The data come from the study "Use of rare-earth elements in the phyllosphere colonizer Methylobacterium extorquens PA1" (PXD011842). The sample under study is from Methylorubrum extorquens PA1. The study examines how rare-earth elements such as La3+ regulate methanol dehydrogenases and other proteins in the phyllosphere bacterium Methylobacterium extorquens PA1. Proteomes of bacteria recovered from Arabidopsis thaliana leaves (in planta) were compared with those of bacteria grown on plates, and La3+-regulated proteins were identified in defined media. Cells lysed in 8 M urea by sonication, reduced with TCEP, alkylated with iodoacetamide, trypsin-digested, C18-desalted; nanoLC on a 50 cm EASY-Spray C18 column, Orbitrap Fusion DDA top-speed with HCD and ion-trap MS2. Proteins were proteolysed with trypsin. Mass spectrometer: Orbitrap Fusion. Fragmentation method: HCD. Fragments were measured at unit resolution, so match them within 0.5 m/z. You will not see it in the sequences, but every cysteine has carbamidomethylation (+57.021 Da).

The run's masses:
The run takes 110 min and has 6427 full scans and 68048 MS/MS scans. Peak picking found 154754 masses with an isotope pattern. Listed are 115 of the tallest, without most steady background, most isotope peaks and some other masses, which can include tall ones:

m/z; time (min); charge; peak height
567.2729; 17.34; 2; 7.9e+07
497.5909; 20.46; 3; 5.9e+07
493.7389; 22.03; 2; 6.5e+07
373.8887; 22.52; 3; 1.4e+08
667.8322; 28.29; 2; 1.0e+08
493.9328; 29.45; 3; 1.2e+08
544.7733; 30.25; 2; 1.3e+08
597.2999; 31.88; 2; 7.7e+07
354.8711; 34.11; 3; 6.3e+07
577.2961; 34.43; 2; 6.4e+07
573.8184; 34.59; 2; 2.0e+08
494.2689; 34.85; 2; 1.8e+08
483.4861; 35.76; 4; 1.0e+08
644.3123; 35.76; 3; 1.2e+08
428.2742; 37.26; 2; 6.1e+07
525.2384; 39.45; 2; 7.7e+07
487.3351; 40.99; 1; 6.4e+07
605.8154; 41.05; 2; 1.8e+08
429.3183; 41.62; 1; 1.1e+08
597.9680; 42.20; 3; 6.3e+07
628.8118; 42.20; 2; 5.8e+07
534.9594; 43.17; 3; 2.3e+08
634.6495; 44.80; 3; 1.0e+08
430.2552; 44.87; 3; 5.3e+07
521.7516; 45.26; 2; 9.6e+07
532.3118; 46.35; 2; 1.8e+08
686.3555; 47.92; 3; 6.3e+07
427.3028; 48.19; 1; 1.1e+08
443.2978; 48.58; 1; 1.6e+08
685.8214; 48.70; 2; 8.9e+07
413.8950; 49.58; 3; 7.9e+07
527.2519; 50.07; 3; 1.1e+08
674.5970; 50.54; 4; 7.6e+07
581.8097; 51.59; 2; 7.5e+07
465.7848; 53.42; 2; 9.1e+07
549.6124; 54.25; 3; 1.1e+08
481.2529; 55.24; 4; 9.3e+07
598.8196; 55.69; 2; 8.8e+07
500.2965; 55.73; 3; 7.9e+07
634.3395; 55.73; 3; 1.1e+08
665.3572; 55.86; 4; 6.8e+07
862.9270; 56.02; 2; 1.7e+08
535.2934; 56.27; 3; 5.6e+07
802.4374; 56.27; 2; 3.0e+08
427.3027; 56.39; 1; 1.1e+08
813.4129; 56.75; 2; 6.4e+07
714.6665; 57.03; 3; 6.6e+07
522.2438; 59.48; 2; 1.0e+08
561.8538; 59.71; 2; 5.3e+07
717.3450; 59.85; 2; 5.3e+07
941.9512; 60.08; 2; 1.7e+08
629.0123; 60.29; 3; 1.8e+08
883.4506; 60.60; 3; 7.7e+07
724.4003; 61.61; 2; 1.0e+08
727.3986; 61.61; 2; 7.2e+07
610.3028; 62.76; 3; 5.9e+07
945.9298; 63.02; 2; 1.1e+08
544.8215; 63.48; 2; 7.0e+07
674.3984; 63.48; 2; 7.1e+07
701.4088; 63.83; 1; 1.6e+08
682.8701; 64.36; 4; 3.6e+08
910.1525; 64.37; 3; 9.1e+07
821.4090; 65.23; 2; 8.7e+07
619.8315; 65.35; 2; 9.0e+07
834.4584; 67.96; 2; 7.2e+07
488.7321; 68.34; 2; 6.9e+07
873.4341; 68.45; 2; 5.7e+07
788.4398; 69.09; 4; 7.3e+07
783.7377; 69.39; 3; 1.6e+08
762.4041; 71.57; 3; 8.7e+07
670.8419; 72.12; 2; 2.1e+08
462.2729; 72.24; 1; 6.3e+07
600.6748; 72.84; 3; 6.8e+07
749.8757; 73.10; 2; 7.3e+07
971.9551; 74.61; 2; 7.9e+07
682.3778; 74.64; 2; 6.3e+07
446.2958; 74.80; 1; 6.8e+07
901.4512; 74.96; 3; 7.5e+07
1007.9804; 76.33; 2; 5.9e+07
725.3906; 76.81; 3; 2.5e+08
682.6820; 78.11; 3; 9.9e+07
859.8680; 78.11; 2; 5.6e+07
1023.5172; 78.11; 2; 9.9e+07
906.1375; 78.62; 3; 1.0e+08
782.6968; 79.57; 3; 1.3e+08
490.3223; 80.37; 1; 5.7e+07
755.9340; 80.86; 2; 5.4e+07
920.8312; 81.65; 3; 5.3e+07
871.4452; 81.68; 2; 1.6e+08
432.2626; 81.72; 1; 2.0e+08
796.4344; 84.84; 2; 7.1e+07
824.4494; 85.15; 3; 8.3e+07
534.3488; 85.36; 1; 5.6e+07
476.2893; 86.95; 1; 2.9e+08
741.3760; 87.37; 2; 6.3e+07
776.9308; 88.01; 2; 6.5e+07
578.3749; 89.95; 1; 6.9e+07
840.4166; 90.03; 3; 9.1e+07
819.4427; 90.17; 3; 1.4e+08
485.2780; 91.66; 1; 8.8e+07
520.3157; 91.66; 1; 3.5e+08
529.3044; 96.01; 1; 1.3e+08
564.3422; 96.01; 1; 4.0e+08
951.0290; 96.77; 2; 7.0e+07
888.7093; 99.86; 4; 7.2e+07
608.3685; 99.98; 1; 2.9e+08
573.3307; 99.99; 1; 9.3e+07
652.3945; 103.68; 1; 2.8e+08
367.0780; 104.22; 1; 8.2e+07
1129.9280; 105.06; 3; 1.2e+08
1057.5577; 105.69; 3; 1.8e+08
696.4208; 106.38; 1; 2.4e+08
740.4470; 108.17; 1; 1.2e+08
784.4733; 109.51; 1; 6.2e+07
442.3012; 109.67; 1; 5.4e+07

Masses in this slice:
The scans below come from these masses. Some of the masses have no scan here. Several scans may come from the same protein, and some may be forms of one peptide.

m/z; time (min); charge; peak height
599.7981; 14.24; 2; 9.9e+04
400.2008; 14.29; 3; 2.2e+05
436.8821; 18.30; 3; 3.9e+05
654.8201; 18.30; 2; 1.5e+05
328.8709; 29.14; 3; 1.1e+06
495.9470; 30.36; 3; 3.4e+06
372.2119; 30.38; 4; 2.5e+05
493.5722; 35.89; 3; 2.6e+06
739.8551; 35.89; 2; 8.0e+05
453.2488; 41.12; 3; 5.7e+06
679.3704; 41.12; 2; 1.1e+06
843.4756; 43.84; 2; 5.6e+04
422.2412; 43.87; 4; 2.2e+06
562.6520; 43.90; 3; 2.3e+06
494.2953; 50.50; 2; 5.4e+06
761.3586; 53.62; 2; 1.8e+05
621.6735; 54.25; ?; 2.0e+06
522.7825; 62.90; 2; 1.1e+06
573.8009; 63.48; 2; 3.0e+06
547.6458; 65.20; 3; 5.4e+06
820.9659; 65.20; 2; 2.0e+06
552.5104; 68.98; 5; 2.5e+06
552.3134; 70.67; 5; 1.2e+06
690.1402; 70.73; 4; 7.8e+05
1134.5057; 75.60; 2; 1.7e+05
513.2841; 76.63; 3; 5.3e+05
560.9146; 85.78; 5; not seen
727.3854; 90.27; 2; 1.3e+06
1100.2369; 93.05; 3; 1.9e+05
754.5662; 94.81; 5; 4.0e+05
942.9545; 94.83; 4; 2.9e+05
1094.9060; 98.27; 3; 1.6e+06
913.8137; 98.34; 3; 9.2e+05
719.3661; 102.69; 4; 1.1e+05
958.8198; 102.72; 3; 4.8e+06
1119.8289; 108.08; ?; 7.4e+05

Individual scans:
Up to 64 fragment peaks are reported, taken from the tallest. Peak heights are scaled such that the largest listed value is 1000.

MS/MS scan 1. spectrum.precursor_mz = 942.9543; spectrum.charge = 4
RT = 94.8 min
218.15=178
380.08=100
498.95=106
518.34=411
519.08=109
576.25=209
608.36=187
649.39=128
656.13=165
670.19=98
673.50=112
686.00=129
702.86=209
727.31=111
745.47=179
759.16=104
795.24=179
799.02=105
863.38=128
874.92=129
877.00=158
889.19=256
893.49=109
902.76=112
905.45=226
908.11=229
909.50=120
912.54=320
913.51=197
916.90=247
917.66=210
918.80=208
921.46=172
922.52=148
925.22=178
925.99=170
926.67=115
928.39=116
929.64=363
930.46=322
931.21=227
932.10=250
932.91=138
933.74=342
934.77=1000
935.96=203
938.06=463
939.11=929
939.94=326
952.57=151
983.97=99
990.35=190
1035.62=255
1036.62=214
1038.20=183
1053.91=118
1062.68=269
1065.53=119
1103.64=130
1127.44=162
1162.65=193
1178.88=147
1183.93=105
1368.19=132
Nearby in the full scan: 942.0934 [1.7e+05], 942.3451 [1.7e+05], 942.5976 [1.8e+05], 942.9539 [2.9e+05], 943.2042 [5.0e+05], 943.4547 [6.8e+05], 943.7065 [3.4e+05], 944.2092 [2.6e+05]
Leading candidate: TDYVEKPEEAKLIESAVNGMLTSLDPHSSYMDAK, fairly high
Protein: Peptidase S41 (BK022_26465, A0A1S1NZK6, Methylorubrum extorquens)
Assigned peaks: y2 (218.15); y9 (1035.62); y9(2+) (518.34); y16(2+) (877.00); y17(2+) (933.74); y20(2+) (1062.68); y21(2+) (1127.44); y22(2+) (1183.93); b3 (380.08); b5 (608.36); b10 (1162.65); b13(2+) (759.16); b16(2+) (902.76); b25(3+) (912.54); y8-NH3 (921.46); y9 M+1 (1036.62)

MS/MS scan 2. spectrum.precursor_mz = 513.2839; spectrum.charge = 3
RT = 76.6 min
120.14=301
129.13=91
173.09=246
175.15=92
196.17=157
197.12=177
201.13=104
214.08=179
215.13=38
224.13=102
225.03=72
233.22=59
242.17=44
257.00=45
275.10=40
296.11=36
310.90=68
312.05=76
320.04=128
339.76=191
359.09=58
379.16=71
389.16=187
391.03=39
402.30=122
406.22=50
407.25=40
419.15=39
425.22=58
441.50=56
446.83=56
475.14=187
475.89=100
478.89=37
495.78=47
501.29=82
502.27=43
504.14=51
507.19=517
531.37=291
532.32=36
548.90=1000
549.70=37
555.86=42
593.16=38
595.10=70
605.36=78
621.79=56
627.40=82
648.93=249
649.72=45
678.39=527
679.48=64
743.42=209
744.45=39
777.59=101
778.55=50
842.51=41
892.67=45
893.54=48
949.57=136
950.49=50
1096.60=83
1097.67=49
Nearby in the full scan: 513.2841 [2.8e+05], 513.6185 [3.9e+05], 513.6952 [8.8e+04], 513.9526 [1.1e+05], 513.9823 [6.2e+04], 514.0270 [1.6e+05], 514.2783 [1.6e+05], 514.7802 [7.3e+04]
Leading candidate: QLSLFGDVFEKVR, high
Protein: Peptidase S41 (BK022_26465, A0A1S1NZK6, Methylorubrum extorquens)
Assigned peaks: y1 (175.15); y3 (402.30); y4 (531.37); y5 (678.39); y5(2+) (339.76); y6 (777.59); y6(2+) (389.16); y7 (892.67); y7(2+) (446.83); y8 (949.57); y8(2+) (475.14); y9 (1096.60); y9(2+) (548.90); y10(2+) (605.36); y11(2+) (648.93); b2 (242.17); b2-H2O (224.13); b4-NH3 (425.22); b7-H2O (743.42); b8-H2O (842.51); p-H2O(3+) (507.19); immonium F (120.14); y4 M+1 (532.32); y5 M+1 (679.48); b7-H2O M+1 (744.45); y6 M+1 (778.55); y8 M+1 (950.49); y9 M+1 (1097.67)

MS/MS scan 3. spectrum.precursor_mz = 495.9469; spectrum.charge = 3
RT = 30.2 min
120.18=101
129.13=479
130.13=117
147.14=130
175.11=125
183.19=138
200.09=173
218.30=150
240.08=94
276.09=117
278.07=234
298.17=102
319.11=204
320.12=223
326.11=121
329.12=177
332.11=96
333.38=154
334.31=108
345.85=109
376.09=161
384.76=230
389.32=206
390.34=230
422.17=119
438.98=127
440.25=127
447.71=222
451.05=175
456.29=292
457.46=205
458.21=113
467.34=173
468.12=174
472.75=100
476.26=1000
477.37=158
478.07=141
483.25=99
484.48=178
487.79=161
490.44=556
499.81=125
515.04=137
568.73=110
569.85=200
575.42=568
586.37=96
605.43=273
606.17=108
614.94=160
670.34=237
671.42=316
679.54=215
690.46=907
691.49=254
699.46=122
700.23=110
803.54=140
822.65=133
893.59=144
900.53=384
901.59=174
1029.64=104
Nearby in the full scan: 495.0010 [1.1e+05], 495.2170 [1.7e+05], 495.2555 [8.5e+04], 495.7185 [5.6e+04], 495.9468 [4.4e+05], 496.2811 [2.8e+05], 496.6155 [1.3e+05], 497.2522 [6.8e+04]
Leading candidate: KEAKEPLDVSLTR, high
Protein: Peptidase S41 (BK022_26465, A0A1S1NZK6, Methylorubrum extorquens)
Assigned peaks: y1 (175.11); y2 (276.09); y3 (389.32); y4 (476.26); y5 (575.42); y6 (690.46); y6(2+) (345.85); y7 (803.54); y8 (900.53); y8(2+) (451.05); y9 (1029.64); y11(2+) (614.94); y12(2+) (679.54); b5 (586.37); b8(2+) (456.29); b6-H2O(2+) (333.38); b11(2+) or y11-H2O(2+) (606.17); y4 M+1 (477.37); y6 M+1 (691.49); y8 M+1 (901.59)

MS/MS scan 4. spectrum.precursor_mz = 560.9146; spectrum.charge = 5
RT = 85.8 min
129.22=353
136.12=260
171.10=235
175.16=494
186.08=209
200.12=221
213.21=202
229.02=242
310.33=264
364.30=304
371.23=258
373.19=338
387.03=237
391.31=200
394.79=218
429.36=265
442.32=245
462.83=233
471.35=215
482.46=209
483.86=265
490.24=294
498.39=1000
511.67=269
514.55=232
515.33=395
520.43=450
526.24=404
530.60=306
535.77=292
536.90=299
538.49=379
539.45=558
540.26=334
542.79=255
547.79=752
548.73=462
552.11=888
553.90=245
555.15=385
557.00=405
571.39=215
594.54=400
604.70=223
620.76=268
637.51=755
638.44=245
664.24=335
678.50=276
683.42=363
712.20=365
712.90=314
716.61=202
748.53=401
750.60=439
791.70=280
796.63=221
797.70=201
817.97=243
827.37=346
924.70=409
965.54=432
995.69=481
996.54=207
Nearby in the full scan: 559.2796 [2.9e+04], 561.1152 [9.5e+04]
Leading candidate: (+43.01)-GKPIVVLVNGGAASASEIVAGALQDHKR, medium
Protein: Peptidase S41 (BK022_26465, A0A1S1NZK6, Methylorubrum extorquens), if the peptide is right
Assigned peaks: y1 (175.16); y5 (683.42); y6 (796.63); y8 (924.70); y8(2+) (462.83); y9 (995.69); y11(2+) (604.70); y15(2+) (791.70); y16(2+) (827.37); y16(3+) (552.11); y18(3+) (594.54); b5 (538.49); b6 (637.51); b7 (750.60); b9(2+) (482.46); b11(2+) (539.45); b5-H2O (520.43); b6 M+1 (638.44); y9 M+1 (996.54)

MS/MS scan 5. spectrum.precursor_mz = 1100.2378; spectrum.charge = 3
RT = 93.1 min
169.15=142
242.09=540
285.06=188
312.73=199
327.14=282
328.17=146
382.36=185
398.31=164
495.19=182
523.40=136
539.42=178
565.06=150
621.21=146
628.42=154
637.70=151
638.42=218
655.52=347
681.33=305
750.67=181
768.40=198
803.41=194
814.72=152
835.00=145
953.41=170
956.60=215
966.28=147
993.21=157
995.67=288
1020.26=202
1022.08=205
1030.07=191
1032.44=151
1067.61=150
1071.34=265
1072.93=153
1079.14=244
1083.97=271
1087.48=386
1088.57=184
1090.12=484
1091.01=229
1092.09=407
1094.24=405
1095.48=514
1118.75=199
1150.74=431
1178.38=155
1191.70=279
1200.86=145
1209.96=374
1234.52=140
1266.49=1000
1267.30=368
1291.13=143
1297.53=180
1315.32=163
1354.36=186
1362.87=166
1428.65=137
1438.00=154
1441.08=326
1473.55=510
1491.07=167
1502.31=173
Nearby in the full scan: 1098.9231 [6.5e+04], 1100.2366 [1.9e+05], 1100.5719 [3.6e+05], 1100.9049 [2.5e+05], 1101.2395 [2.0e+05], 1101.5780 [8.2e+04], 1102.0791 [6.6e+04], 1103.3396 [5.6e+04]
Leading candidate: AGLLANDIITQIDEDQVQGLTLNQAVDKM(+15.99)R, fairly high
Protein: Peptidase S41 (BK022_26465, A0A1S1NZK6, Methylorubrum extorquens)
Assigned peaks: y10 (1191.70); y12(2+) (681.33); y19(2+) (1095.48); y21(2+) (1209.96); y22(2+) (1266.49); y27(3+) (1020.26); b3 (242.09); b7 (655.52); b8 (768.40); y21-H2O(2+) (1200.86); b6-NH3 (523.40); b7-NH3 (638.42); a5 (398.31); p-H2O(3+) (1094.24)

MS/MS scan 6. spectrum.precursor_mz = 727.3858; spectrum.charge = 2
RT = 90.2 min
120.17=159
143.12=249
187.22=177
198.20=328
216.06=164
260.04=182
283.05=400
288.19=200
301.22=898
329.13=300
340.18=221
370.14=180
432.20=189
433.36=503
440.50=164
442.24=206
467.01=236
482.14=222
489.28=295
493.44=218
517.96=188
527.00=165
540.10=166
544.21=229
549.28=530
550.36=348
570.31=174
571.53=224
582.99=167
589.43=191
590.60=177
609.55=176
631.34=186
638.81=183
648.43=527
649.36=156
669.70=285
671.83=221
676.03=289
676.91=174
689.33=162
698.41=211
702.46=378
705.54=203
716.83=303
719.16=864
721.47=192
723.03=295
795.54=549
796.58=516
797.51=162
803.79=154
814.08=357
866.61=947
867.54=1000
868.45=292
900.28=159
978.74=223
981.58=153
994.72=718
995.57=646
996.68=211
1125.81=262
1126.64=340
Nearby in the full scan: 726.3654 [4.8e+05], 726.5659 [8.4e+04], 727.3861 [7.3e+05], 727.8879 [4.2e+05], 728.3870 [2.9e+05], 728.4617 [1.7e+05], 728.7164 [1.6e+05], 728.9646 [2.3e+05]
Leading candidate: GTGIMQAFVFNLR, high
Protein: Solute-binding protein family 5 domain-containing protein (BK022_12295, A0A1S1P5A6, Methylorubrum extorquens)
Assigned peaks: y2 (288.19); y4 (549.28); y5 (648.43); y6 (795.54); y7 (866.61); y8 (994.72); y9 (1125.81); b3 (216.06); b4 (329.13); b3-H2O (198.20); b5-H2O (442.24); b6-H2O (570.31); a4 (301.22); a5 (432.20); y5-NH3 or a7 (631.34); immonium F (120.17); y5 M+1 (649.36)

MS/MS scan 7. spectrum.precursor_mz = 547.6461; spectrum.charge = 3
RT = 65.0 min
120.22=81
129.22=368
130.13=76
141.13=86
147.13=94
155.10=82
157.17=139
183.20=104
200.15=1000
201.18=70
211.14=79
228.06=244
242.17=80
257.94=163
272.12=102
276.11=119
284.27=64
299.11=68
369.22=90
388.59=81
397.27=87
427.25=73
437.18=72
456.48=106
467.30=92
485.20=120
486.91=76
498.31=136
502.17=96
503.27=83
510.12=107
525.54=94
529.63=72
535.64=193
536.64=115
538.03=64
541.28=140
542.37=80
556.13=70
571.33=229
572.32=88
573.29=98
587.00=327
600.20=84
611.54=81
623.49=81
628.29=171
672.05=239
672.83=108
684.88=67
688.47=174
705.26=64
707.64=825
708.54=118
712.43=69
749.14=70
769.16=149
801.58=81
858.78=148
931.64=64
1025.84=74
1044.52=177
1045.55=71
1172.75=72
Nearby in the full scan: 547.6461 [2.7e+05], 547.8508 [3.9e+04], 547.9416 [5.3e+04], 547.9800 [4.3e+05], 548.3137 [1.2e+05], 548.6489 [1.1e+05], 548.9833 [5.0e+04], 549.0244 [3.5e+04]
Leading candidate: NIAGIKDAGIDALIEK, high
Protein: Solute-binding protein family 5 domain-containing protein (BK022_12295, A0A1S1P5A6, Methylorubrum extorquens)
Assigned peaks: y1 (147.13); y2 (276.11); y4 (502.17); y5 (573.29); y6 (688.47); y7 (801.58); y10 (1044.52); y11 (1172.75); y11(2+) (587.00); y13(2+) (672.05); y14(2+) (707.64); b2 (228.06); b3 (299.11); b7 (712.43); y1-H2O (129.22); b2-NH3 (211.14); a2 (200.15); y10 M+1 (1045.55)

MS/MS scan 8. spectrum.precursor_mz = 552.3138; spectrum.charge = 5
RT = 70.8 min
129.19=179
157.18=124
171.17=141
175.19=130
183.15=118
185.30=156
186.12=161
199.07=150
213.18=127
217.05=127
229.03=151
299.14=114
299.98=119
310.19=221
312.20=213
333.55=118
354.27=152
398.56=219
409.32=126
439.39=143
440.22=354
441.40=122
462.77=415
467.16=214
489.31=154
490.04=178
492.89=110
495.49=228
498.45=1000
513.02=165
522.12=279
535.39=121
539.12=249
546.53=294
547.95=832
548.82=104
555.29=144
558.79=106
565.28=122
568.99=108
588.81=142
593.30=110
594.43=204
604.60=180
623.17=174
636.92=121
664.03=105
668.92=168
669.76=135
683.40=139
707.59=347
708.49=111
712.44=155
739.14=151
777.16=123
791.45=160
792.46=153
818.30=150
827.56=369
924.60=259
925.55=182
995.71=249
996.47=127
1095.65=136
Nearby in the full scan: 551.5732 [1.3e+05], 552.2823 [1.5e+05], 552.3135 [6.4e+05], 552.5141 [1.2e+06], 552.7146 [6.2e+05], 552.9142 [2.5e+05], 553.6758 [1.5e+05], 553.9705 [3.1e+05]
Leading candidate: GKPIVVLVNGGAASASEIVAGALQDHKR, high
Protein: Peptidase S41 (BK022_26465, A0A1S1NZK6, Methylorubrum extorquens)
Assigned peaks: y1 (175.19); y3 (440.22); y4 (555.29); y5 (683.40); y8 (924.60); y8(2+) (462.77); y9 (995.71); y9(2+) (498.45); y10(2+) (547.95); y11(2+) (604.60); y15(2+) (791.45); b2 (186.12); b5 (495.49); b6 (594.43); b7 (707.59); y1-H2O (157.18); y3 M+1 (441.40); b7 M+1 (708.49); y8 M+1 (925.55)

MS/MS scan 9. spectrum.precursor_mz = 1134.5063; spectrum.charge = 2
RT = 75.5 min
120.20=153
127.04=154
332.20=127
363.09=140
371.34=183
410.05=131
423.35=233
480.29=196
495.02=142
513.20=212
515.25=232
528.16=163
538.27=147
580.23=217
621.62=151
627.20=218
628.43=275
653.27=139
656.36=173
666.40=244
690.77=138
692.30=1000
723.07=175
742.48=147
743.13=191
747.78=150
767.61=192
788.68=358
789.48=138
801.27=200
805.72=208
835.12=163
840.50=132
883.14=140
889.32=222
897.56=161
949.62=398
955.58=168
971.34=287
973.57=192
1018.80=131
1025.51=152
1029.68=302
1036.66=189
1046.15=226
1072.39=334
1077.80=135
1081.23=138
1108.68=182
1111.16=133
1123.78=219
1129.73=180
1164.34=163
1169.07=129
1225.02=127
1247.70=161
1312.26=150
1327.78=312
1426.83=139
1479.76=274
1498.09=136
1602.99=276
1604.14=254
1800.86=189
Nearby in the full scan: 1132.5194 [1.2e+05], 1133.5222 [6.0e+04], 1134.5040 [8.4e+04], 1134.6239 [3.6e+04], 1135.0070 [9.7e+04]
Leading candidate: IDSYFYGSDLASSGLPDGM(+15.99)EK, fairly high
Protein: Solute-binding protein family 5 domain-containing protein (BK022_12295, A0A1S1P5A6, Methylorubrum extorquens)
Assigned peaks: y3 (423.35); y4 (480.29); y6 (692.30); y7 (805.72); y9 (949.62); y10 (1036.66); y15 (1479.76); immonium F (120.20)

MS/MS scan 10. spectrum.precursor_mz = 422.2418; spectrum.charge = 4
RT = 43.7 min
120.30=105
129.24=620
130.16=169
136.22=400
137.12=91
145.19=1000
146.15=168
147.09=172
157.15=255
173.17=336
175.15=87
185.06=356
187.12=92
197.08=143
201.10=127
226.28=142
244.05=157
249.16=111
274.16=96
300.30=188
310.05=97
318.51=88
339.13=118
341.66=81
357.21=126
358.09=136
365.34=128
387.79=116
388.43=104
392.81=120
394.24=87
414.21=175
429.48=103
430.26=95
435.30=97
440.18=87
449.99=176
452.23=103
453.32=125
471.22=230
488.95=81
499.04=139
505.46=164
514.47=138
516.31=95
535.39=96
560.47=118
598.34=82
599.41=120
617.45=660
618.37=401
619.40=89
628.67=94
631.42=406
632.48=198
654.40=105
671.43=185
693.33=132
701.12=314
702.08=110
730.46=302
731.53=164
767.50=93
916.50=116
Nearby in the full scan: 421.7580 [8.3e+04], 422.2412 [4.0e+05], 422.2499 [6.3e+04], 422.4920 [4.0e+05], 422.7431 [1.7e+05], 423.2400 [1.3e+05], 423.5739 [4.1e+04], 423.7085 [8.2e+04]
Leading candidate: TAIDKLQGEIGGDKLK, high
Protein: Peptidase S41 (BK022_26465, A0A1S1NZK6, Methylorubrum extorquens)
Assigned peaks: y1 (147.09); y3 (388.43); y5 (560.47); y6 (617.45); y7 (730.46); y9 (916.50); y13(2+) (701.12); b2 (173.17); b8(2+) (414.21); b10(2+) (535.39); y1-H2O (129.24); y6-H2O (599.41); a2 (145.19); y7 M+1 (731.53)

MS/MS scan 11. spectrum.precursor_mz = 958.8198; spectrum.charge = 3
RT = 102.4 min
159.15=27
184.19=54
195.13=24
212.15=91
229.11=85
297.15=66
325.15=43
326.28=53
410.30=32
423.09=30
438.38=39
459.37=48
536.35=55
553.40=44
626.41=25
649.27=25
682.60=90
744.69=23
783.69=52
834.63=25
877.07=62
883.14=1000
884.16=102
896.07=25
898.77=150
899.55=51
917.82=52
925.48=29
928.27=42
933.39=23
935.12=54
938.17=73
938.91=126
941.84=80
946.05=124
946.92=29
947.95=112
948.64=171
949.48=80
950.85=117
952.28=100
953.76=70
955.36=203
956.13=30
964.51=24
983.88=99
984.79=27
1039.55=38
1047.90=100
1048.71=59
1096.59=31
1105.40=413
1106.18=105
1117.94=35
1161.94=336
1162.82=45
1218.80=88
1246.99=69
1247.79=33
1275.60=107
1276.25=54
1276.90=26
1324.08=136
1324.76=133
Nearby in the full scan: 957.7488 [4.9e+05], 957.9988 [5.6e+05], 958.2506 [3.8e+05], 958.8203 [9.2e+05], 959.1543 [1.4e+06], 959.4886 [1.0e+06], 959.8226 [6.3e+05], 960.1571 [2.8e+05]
Leading candidate: NNPGGLLDQAVMVSDAFLDRGEIVSTR, fairly high
Protein: Peptidase S41 (BK022_26465, A0A1S1NZK6, Methylorubrum extorquens)
Assigned peaks: y8(2+) (459.37); y12(2+) (682.60); y16(2+) (898.77); y17(2+) (947.95); y18(2+) (983.88); y19(2+) (1047.90); y20(2+) (1105.40); y21(2+) (1161.94); y25(2+) (1324.08); y25(3+) (883.14); b2 (229.11); b3 (326.28); b6 (553.40); y17-H2O(2+) (938.91); b2-NH3 (212.15); b5-NH3 (423.09); b7-NH3 (649.27); y24(2+) or y11-NH3 (1275.60)

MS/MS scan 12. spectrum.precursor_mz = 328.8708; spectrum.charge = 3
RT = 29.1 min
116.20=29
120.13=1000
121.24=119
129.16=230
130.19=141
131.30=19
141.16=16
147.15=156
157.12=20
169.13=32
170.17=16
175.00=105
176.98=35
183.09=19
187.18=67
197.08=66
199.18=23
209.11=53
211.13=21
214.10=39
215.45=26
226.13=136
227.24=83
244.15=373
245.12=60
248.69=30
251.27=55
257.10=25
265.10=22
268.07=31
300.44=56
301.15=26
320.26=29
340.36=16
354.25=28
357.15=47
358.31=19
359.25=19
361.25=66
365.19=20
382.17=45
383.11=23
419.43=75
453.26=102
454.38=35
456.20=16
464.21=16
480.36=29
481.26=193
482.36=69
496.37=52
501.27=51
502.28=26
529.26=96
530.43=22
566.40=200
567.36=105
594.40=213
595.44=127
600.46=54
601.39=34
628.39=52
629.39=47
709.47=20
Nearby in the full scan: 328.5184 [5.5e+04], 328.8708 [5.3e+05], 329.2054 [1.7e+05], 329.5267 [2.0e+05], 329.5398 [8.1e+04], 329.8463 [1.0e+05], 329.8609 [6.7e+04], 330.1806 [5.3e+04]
Leading candidate: FGRPAVLPK, medium
Protein: Solute-binding protein family 5 domain-containing protein (BK022_12295, A0A1S1P5A6, Methylorubrum extorquens), if the peptide is right
Assigned peaks: y1 (147.15); y2 (244.15); y3 (357.15); b3 (361.25); b5 (529.26); b6 (628.39); y1-H2O (129.16); y2-H2O (226.13); immonium F (120.13); b5 M+1 (530.43)

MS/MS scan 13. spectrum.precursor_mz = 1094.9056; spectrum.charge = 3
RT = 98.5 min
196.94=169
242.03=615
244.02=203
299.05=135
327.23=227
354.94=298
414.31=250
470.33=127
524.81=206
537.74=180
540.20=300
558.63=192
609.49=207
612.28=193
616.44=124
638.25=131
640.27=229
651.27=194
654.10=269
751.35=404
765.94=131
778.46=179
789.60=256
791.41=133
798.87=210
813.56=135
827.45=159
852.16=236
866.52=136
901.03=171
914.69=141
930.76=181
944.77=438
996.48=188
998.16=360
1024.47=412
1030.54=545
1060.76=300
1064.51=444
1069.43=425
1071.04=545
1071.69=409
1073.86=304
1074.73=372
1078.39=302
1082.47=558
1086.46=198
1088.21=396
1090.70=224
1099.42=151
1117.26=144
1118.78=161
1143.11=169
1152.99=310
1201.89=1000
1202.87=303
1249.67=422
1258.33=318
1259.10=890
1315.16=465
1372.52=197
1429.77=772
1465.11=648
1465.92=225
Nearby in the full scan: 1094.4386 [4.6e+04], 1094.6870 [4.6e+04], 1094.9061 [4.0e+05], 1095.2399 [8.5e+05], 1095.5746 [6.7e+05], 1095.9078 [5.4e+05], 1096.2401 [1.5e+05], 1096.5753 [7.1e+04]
Relative to scan 5, this peptide measures about 16.00 Da lighter. The peaks in common include that scan's b3. Moved by the same mass, divided by the ion's charge: scan 5's y21(2+) to 1201.89, y22(2+) to 1258.33.
Leading candidate: AGLLANDIITQIDEDQVQGLTLNQAVDKMR, fairly high
Protein: Peptidase S41 (BK022_26465, A0A1S1NZK6, Methylorubrum extorquens)
Assigned peaks: y9 (1074.73); y9(2+) (537.74); y18(2+) (1030.54); y21(2+) (1201.89); y22(2+) (1258.33); y23(2+) (1315.16); y24(2+) (1372.52); y26(2+) (1465.11); b3 (242.03); b6 (540.20); b19(2+) (998.16); b7-NH3 (638.25); b8-NH3 (751.35); a4 (327.23)

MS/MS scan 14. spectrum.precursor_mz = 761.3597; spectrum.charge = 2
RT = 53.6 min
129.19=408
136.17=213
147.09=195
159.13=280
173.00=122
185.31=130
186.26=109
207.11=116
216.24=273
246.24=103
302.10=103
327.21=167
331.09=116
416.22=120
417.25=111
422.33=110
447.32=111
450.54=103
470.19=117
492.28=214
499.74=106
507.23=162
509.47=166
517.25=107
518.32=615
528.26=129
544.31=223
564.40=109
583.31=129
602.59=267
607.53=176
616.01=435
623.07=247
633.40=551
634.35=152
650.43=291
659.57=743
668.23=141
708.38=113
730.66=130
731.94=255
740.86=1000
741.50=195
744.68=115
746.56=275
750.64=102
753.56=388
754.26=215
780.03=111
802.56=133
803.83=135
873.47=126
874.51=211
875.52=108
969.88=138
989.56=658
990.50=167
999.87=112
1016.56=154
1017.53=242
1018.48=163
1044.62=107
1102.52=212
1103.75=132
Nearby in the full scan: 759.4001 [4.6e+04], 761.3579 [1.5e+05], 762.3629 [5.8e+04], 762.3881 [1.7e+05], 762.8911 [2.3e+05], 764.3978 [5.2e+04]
Leading candidate: (+43.01)-EFWGSAAADKPGSR, very low
Protein: Solute-binding protein family 5 domain-containing protein (BK022_12295, A0A1S1P5A6, Methylorubrum extorquens), if the peptide is right
Assigned peaks: y4 (416.22); y5 (544.31); y6 (659.57); y7 (730.66); y11 (1016.56); b1 (173.00); b5 (650.43); immonium W (159.13)

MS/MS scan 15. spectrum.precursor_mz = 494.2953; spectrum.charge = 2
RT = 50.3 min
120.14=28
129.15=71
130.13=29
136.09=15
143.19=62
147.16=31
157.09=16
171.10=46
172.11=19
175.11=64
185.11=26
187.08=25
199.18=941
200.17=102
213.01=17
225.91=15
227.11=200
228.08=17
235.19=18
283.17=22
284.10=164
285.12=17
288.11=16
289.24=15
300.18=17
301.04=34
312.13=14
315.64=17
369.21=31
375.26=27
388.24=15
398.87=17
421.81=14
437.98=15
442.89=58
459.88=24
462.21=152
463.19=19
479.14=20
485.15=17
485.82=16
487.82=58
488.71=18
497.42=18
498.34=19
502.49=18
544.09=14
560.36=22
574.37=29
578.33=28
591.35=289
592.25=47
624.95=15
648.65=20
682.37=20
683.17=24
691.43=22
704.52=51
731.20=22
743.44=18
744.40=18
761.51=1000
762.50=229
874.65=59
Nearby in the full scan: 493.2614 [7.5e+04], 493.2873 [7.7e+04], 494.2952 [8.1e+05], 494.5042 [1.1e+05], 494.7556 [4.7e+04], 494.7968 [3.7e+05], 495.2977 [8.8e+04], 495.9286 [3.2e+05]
Leading candidate: LIGIESSIR, high
Protein: Solute-binding protein family 5 domain-containing protein (BK022_12295, A0A1S1P5A6, Methylorubrum extorquens)
Assigned peaks: y1 (175.11); y3 (375.26); y4 (462.21); y5 (591.35); y6 (704.52); y7 (761.51); y8 (874.65); b2 (227.11); b3 (284.10); y5-NH3 (574.37); a2 (199.18); a4 (369.21); y4 M+1 (463.19); y5 M+1 (592.25); y7 M+1 (762.50)

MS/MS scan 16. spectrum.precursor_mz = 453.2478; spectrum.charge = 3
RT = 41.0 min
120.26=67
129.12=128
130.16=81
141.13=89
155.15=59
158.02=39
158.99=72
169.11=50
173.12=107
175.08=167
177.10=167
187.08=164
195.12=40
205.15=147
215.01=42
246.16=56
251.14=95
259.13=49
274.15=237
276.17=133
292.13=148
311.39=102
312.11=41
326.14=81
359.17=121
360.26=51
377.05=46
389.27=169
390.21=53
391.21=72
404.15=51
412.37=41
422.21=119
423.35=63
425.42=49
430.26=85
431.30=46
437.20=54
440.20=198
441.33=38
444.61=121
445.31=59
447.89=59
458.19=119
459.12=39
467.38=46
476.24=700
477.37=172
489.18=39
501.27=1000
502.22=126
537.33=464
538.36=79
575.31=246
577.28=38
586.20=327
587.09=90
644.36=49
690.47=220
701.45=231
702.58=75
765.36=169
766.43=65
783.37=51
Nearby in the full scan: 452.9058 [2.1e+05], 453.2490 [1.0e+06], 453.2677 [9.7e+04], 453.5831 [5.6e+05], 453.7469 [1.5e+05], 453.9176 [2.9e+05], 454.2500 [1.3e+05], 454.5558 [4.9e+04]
Compared with scan 3, the neutral mass is about 128.10 Da lighter. Shared peaks include that scan's y1, y2, y3, y4, y5 and y6. Shifted by that mass: scan 3's b5 to 458.19 (b4 here).
Leading candidate: EAKEPLDVSLTR, high
Protein: Peptidase S41 (BK022_26465, A0A1S1NZK6, Methylorubrum extorquens)
Assigned peaks: y1 (175.08); y2 (276.17); y3 (389.27); y3(2+) (195.12); y4 (476.24); y5 (575.31); y6 (690.47); b4 (458.19); b7 (783.37); y1-NH3 (158.02); y2-NH3 (259.13); b3-NH3 (312.11); b4-H2O (440.20); b5-H2O (537.33); b7-H2O (765.36); a2 (173.12); b6-NH3(2+) or b6-H2O(2+) (326.14); y3 M+1 (390.21); b4-H2O M+1 (441.33); b4 M+1 (459.12); y4 M+1 (477.37); b5-H2O M+1 (538.36); b7-H2O M+1 (766.43)

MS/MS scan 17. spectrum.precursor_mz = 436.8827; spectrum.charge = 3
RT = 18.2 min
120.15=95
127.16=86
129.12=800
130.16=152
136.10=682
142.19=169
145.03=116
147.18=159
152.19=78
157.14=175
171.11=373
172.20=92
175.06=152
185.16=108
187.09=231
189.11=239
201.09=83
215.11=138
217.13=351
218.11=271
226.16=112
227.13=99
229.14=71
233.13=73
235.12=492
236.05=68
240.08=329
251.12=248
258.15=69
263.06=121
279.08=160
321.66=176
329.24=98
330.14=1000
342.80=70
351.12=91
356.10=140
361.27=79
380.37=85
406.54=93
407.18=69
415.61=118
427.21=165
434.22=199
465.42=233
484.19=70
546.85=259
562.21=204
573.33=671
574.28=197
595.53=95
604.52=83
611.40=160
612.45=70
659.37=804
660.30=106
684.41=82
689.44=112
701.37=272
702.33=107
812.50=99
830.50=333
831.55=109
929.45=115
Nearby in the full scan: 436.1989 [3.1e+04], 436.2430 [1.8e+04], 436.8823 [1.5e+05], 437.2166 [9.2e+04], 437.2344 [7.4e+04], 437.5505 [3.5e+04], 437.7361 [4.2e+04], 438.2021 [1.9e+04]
Leading candidate: TDYVEKPEEAK, high
Protein: Peptidase S41 (BK022_26465, A0A1S1NZK6, Methylorubrum extorquens)
Assigned peaks: y1 (147.18); y5 (573.33); y6 (701.37); y6(2+) (351.12); y7 (830.50); y7(2+) (415.61); y8 (929.45); y8(2+) (465.42); y10(2+) (604.52); b2 (217.13); y1-H2O (129.12); y3-H2O (329.24); y6-NH3 (684.41); y7-H2O (812.50); a2 (189.11); immonium Y (136.10); y5 M+1 (574.28); y6 M+1 (702.33); y7 M+1 (831.55)

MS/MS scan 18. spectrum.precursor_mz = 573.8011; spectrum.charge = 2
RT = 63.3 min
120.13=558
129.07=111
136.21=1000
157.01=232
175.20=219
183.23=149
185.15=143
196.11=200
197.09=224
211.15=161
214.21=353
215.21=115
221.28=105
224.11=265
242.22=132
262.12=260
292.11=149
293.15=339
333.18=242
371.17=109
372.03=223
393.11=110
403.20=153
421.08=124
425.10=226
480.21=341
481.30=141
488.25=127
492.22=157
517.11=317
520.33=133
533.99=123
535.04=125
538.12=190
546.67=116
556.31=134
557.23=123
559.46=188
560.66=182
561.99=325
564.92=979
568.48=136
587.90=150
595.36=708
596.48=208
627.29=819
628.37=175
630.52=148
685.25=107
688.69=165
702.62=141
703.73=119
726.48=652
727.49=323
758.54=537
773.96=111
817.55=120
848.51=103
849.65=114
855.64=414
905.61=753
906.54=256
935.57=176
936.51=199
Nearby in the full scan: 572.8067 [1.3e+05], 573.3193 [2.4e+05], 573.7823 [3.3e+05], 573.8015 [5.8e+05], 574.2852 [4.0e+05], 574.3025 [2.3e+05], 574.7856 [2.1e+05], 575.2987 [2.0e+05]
Leading candidate: QLFYGLYSR, high
Protein: Solute-binding protein family 5 domain-containing protein (BK022_12295, A0A1S1P5A6, Methylorubrum extorquens)
Assigned peaks: y1 (175.20); y2 (262.12); y3 (425.10); y5 (595.36); y6 (758.54); y7 (905.61); b2 (242.22); y4-H2O (520.33); b2-H2O (224.11); b3-H2O (371.17); a2 (214.21); p-H2O(2+) (564.92); immonium F (120.13); immonium Y (136.21); y5 M+1 (596.48); y7 M+1 (906.54)

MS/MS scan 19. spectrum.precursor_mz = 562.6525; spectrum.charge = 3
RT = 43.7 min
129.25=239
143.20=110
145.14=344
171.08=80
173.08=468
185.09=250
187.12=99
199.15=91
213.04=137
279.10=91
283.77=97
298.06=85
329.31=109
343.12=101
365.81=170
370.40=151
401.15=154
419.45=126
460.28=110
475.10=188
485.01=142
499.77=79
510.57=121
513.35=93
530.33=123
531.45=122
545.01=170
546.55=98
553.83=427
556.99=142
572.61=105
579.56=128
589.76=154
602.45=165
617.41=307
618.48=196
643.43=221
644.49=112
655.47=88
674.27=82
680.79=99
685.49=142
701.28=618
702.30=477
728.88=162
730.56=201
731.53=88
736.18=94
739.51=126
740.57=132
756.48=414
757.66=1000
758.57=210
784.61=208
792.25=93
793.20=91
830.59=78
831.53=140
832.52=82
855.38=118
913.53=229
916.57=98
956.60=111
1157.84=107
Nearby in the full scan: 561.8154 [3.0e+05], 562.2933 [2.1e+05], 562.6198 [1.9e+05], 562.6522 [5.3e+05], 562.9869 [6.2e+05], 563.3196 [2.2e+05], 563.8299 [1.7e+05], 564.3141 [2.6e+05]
Same neutral mass as scan 10, at another charge and at about the same time. The peaks in common include that scan's b2, y6, y7, y9 and y13(2+).
Leading candidate: TAIDKLQGEIGGDKLK, high
Protein: Peptidase S41 (BK022_26465, A0A1S1NZK6, Methylorubrum extorquens)
Assigned peaks: y6 (617.41); y7 (730.56); y7(2+) (365.81); y9 (916.57); y11 (1157.84); y11(2+) (579.56); y12(2+) (643.43); y13(2+) (701.28); y14(2+) (757.66); b2 (173.08); b4 (401.15); b9 (956.60); a2 (145.14); p-H2O(3+) (556.99); y7 M+1 (731.53)

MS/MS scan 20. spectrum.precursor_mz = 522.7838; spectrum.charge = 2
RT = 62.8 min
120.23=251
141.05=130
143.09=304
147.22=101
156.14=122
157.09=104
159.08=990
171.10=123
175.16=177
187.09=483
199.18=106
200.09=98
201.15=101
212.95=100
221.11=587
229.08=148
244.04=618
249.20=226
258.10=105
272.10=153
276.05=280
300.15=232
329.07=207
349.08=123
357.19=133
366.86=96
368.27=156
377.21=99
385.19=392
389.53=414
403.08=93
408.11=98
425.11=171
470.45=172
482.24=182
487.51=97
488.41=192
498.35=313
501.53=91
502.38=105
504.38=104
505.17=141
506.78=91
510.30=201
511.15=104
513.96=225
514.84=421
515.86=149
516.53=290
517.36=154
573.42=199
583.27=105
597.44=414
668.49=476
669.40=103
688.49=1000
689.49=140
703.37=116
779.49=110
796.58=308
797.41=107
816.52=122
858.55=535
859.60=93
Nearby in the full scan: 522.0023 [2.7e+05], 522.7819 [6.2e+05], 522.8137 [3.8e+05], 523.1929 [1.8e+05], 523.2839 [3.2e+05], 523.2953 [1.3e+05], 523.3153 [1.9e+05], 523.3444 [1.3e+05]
Relative to scan 7, the neutral mass is about 596.36 Da lighter. The peaks in common include scan 7's y1, y2, y4, y5 and y6.
Leading candidate: DAGIDALIEK, high
Protein: Solute-binding protein family 5 domain-containing protein (BK022_12295, A0A1S1P5A6, Methylorubrum extorquens)
Assigned peaks: y1 (147.22); y2 (276.05); y3 (389.53); y4 (502.38); y5 (573.42); y6 (688.49); y8 (858.55); b2 (187.09); b3 (244.04); b4 (357.19); a2 (159.08); p-H2O(2+) (513.96); y6 M+1 (689.49); y8 M+1 (859.60)

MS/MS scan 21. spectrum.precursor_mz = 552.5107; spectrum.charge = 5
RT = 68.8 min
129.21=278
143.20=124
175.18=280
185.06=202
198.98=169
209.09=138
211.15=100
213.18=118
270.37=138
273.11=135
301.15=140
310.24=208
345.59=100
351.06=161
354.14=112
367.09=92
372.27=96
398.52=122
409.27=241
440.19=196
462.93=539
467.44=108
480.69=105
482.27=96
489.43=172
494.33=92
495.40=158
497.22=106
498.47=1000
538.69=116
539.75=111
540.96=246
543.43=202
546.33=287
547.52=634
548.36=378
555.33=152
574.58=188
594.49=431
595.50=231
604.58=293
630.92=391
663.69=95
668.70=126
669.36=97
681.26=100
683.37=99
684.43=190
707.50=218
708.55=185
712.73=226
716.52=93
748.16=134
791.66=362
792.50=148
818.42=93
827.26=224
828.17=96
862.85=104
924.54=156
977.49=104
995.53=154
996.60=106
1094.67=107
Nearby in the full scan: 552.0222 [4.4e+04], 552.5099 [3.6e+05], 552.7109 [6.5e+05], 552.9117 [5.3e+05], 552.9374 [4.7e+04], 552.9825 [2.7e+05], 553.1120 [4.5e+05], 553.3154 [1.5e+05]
Leading candidate: GKPIVVLVN(+0.98)GGAASASEIVAGALQDHKR, very low
Protein: Peptidase S41 (BK022_26465, A0A1S1NZK6, Methylorubrum extorquens), if the peptide is right
Assigned peaks: y1 (175.18); y3 (440.19); y4 (555.33); y5 (683.37); y8 (924.54); y8(2+) (462.93); y9 (995.53); y9(2+) (498.47); y10 (1094.67); y11(2+) (604.58); y14(2+) (748.16); y15(2+) (791.66); y16(2+) (827.26); b5 (495.40); b6 (594.49); b7 (707.50); b15(2+) (668.70); y20(2+) or y9-H2O (977.49); y9 M+1 (996.60)

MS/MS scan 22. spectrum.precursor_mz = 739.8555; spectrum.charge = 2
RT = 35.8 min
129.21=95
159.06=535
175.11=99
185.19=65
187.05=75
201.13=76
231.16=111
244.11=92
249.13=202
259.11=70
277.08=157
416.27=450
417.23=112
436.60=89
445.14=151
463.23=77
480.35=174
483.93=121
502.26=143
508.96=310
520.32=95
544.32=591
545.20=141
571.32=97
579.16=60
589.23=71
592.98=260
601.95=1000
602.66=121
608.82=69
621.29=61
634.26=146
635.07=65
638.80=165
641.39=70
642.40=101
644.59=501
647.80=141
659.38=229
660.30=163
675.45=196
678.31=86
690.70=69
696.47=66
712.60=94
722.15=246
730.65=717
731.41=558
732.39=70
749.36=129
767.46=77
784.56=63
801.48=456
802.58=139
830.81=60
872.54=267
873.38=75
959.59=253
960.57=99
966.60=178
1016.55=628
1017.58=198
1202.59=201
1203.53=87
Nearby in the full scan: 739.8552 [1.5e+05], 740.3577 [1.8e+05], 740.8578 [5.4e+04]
Leading candidate: EFWGSAAADKPGSR, high
Protein: Solute-binding protein family 5 domain-containing protein (BK022_12295, A0A1S1P5A6, Methylorubrum extorquens)
Assigned peaks: y1 (175.11); y4 (416.27); y5 (544.32); y6 (659.38); y8 (801.48); y9 (872.54); y10 (959.59); y10(2+) (480.35); y11 (1016.55); y11(2+) (508.96); y12 (1202.59); y12(2+) (601.95); y13(2+) (675.45); b2 (277.08); b3 (463.23); b4 (520.32); b6 (678.31); b7 (749.36); y2-H2O (244.11); y6-H2O (641.39); y6-NH3 (642.40); y8-NH3 (784.56); y12-H2O(2+) (592.98); b2-H2O (259.11); b3-H2O (445.14); b4-H2O (502.26); b5-H2O (589.23); a2 (249.13); a5 (579.16); p-H2O(2+) (730.65); immonium W (159.06); y4 M+1 (417.23); y5 M+1 (545.20); y8 M+1 (802.58); y9 M+1 (873.38); y10 M+1 (960.57); y11 M+1 (1017.58); y12 M+1 (1203.53)

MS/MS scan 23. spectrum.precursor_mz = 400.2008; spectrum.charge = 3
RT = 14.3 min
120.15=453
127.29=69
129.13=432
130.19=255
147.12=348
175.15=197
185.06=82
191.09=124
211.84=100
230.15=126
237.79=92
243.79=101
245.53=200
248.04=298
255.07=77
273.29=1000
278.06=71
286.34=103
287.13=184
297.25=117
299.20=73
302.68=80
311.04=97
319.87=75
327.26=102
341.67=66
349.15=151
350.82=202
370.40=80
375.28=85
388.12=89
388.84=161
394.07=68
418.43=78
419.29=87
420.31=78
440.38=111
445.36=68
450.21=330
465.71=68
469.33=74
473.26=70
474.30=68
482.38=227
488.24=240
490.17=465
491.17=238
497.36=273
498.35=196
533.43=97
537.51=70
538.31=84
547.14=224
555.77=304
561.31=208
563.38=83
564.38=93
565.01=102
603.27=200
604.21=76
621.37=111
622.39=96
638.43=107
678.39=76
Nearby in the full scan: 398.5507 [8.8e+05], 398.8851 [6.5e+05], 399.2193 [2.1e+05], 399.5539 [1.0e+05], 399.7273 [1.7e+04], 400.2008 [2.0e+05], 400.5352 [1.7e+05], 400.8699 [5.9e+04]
Leading candidate: AFRDMQTTTK, high
Protein: Peptidase S41 (BK022_26465, A0A1S1NZK6, Methylorubrum extorquens)
Assigned peaks: y1 (147.12); y2 (248.04); y3 (349.15); y4 (450.21); y9(2+) (564.38); b4 (490.17); b4(2+) (245.53); b5(2+) (311.04); y1-H2O (129.13); y2-H2O (230.15); b4-NH3 (473.26); a2 (191.09); b6(2+) or b3 (375.28); immonium F (120.15)

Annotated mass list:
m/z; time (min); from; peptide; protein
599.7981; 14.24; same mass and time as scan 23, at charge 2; AFRDMQTTTK; Peptidase S41 (A0A1S1NZK6)
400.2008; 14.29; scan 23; AFRDMQTTTK; Peptidase S41 (A0A1S1NZK6)
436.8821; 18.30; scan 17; TDYVEKPEEAK; Peptidase S41 (A0A1S1NZK6)
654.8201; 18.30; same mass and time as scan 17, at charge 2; TDYVEKPEEAK; Peptidase S41 (A0A1S1NZK6)
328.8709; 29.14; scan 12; FGRPAVLPK (uncertain); Solute-binding protein family 5 domain-containing protein (A0A1S1P5A6), if the peptide is right
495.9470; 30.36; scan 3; KEAKEPLDVSLTR; Peptidase S41 (A0A1S1NZK6)
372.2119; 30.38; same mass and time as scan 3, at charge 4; KEAKEPLDVSLTR; Peptidase S41 (A0A1S1NZK6)
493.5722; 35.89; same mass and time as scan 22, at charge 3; EFWGSAAADKPGSR; Solute-binding protein family 5 domain-containing protein (A0A1S1P5A6)
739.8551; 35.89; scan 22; EFWGSAAADKPGSR; Solute-binding protein family 5 domain-containing protein (A0A1S1P5A6)
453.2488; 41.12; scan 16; EAKEPLDVSLTR; Peptidase S41 (A0A1S1NZK6)
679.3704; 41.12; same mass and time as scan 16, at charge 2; EAKEPLDVSLTR; Peptidase S41 (A0A1S1NZK6)
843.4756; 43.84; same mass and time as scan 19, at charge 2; TAIDKLQGEIGGDKLK; Peptidase S41 (A0A1S1NZK6)
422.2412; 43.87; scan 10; TAIDKLQGEIGGDKLK; Peptidase S41 (A0A1S1NZK6)
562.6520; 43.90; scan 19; TAIDKLQGEIGGDKLK; Peptidase S41 (A0A1S1NZK6)
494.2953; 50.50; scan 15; LIGIESSIR; Solute-binding protein family 5 domain-containing protein (A0A1S1P5A6)
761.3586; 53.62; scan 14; (+43.01)-EFWGSAAADKPGSR (only a guess); Solute-binding protein family 5 domain-containing protein (A0A1S1P5A6), if the peptide is right
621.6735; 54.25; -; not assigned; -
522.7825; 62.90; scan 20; DAGIDALIEK; Solute-binding protein family 5 domain-containing protein (A0A1S1P5A6)
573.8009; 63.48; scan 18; QLFYGLYSR; Solute-binding protein family 5 domain-containing protein (A0A1S1P5A6)
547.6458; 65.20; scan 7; NIAGIKDAGIDALIEK; Solute-binding protein family 5 domain-containing protein (A0A1S1P5A6)
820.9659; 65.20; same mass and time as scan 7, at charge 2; NIAGIKDAGIDALIEK; Solute-binding protein family 5 domain-containing protein (A0A1S1P5A6)
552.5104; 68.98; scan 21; GKPIVVLVN(+0.98)GGAASASEIVAGALQDHKR (only a guess); Peptidase S41 (A0A1S1NZK6), if the peptide is right
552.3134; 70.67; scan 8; GKPIVVLVNGGAASASEIVAGALQDHKR; Peptidase S41 (A0A1S1NZK6)
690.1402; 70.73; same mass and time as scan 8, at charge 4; GKPIVVLVNGGAASASEIVAGALQDHKR; Peptidase S41 (A0A1S1NZK6)
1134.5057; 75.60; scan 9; IDSYFYGSDLASSGLPDGM(+15.99)EK; Solute-binding protein family 5 domain-containing protein (A0A1S1P5A6)
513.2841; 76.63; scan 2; QLSLFGDVFEKVR; Peptidase S41 (A0A1S1NZK6)
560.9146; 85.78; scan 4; (+43.01)-GKPIVVLVNGGAASASEIVAGALQDHKR (uncertain); Peptidase S41 (A0A1S1NZK6), if the peptide is right
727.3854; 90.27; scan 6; GTGIMQAFVFNLR; Solute-binding protein family 5 domain-containing protein (A0A1S1P5A6)
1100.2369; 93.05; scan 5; AGLLANDIITQIDEDQVQGLTLNQAVDKM(+15.99)R; Peptidase S41 (A0A1S1NZK6)
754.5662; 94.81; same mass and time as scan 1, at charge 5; TDYVEKPEEAKLIESAVNGMLTSLDPHSSYMDAK; Peptidase S41 (A0A1S1NZK6)
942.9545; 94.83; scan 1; TDYVEKPEEAKLIESAVNGMLTSLDPHSSYMDAK; Peptidase S41 (A0A1S1NZK6)
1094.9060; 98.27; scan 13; AGLLANDIITQIDEDQVQGLTLNQAVDKMR; Peptidase S41 (A0A1S1NZK6)
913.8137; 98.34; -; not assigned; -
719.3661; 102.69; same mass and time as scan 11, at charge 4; NNPGGLLDQAVMVSDAFLDRGEIVSTR; Peptidase S41 (A0A1S1NZK6)
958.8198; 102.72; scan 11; NNPGGLLDQAVMVSDAFLDRGEIVSTR; Peptidase S41 (A0A1S1NZK6)
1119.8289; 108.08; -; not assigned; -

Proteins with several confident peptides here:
- Scans 1, 2, 3, 5, 8, 10, 11, 13, 16, 17, 19 and 23: 10 peptides of Peptidase S41 (BK022_26465, A0A1S1NZK6, Methylorubrum extorquens). These scans cover residues 42-98, 129-158, 172-184, 219-234, 242-268 and 288-315 of its 440 residues. Scans 4 and 21 may belong here too.
- Scans 6, 7, 9, 15, 18, 20 and 22: 7 peptides of Solute-binding protein family 5 domain-containing protein (BK022_12295, A0A1S1P5A6, Methylorubrum extorquens). These scans cover residues 337-349, 374-403, 489-497 and 532-561 of its 637 residues. Scans 12 and 14 may belong here too.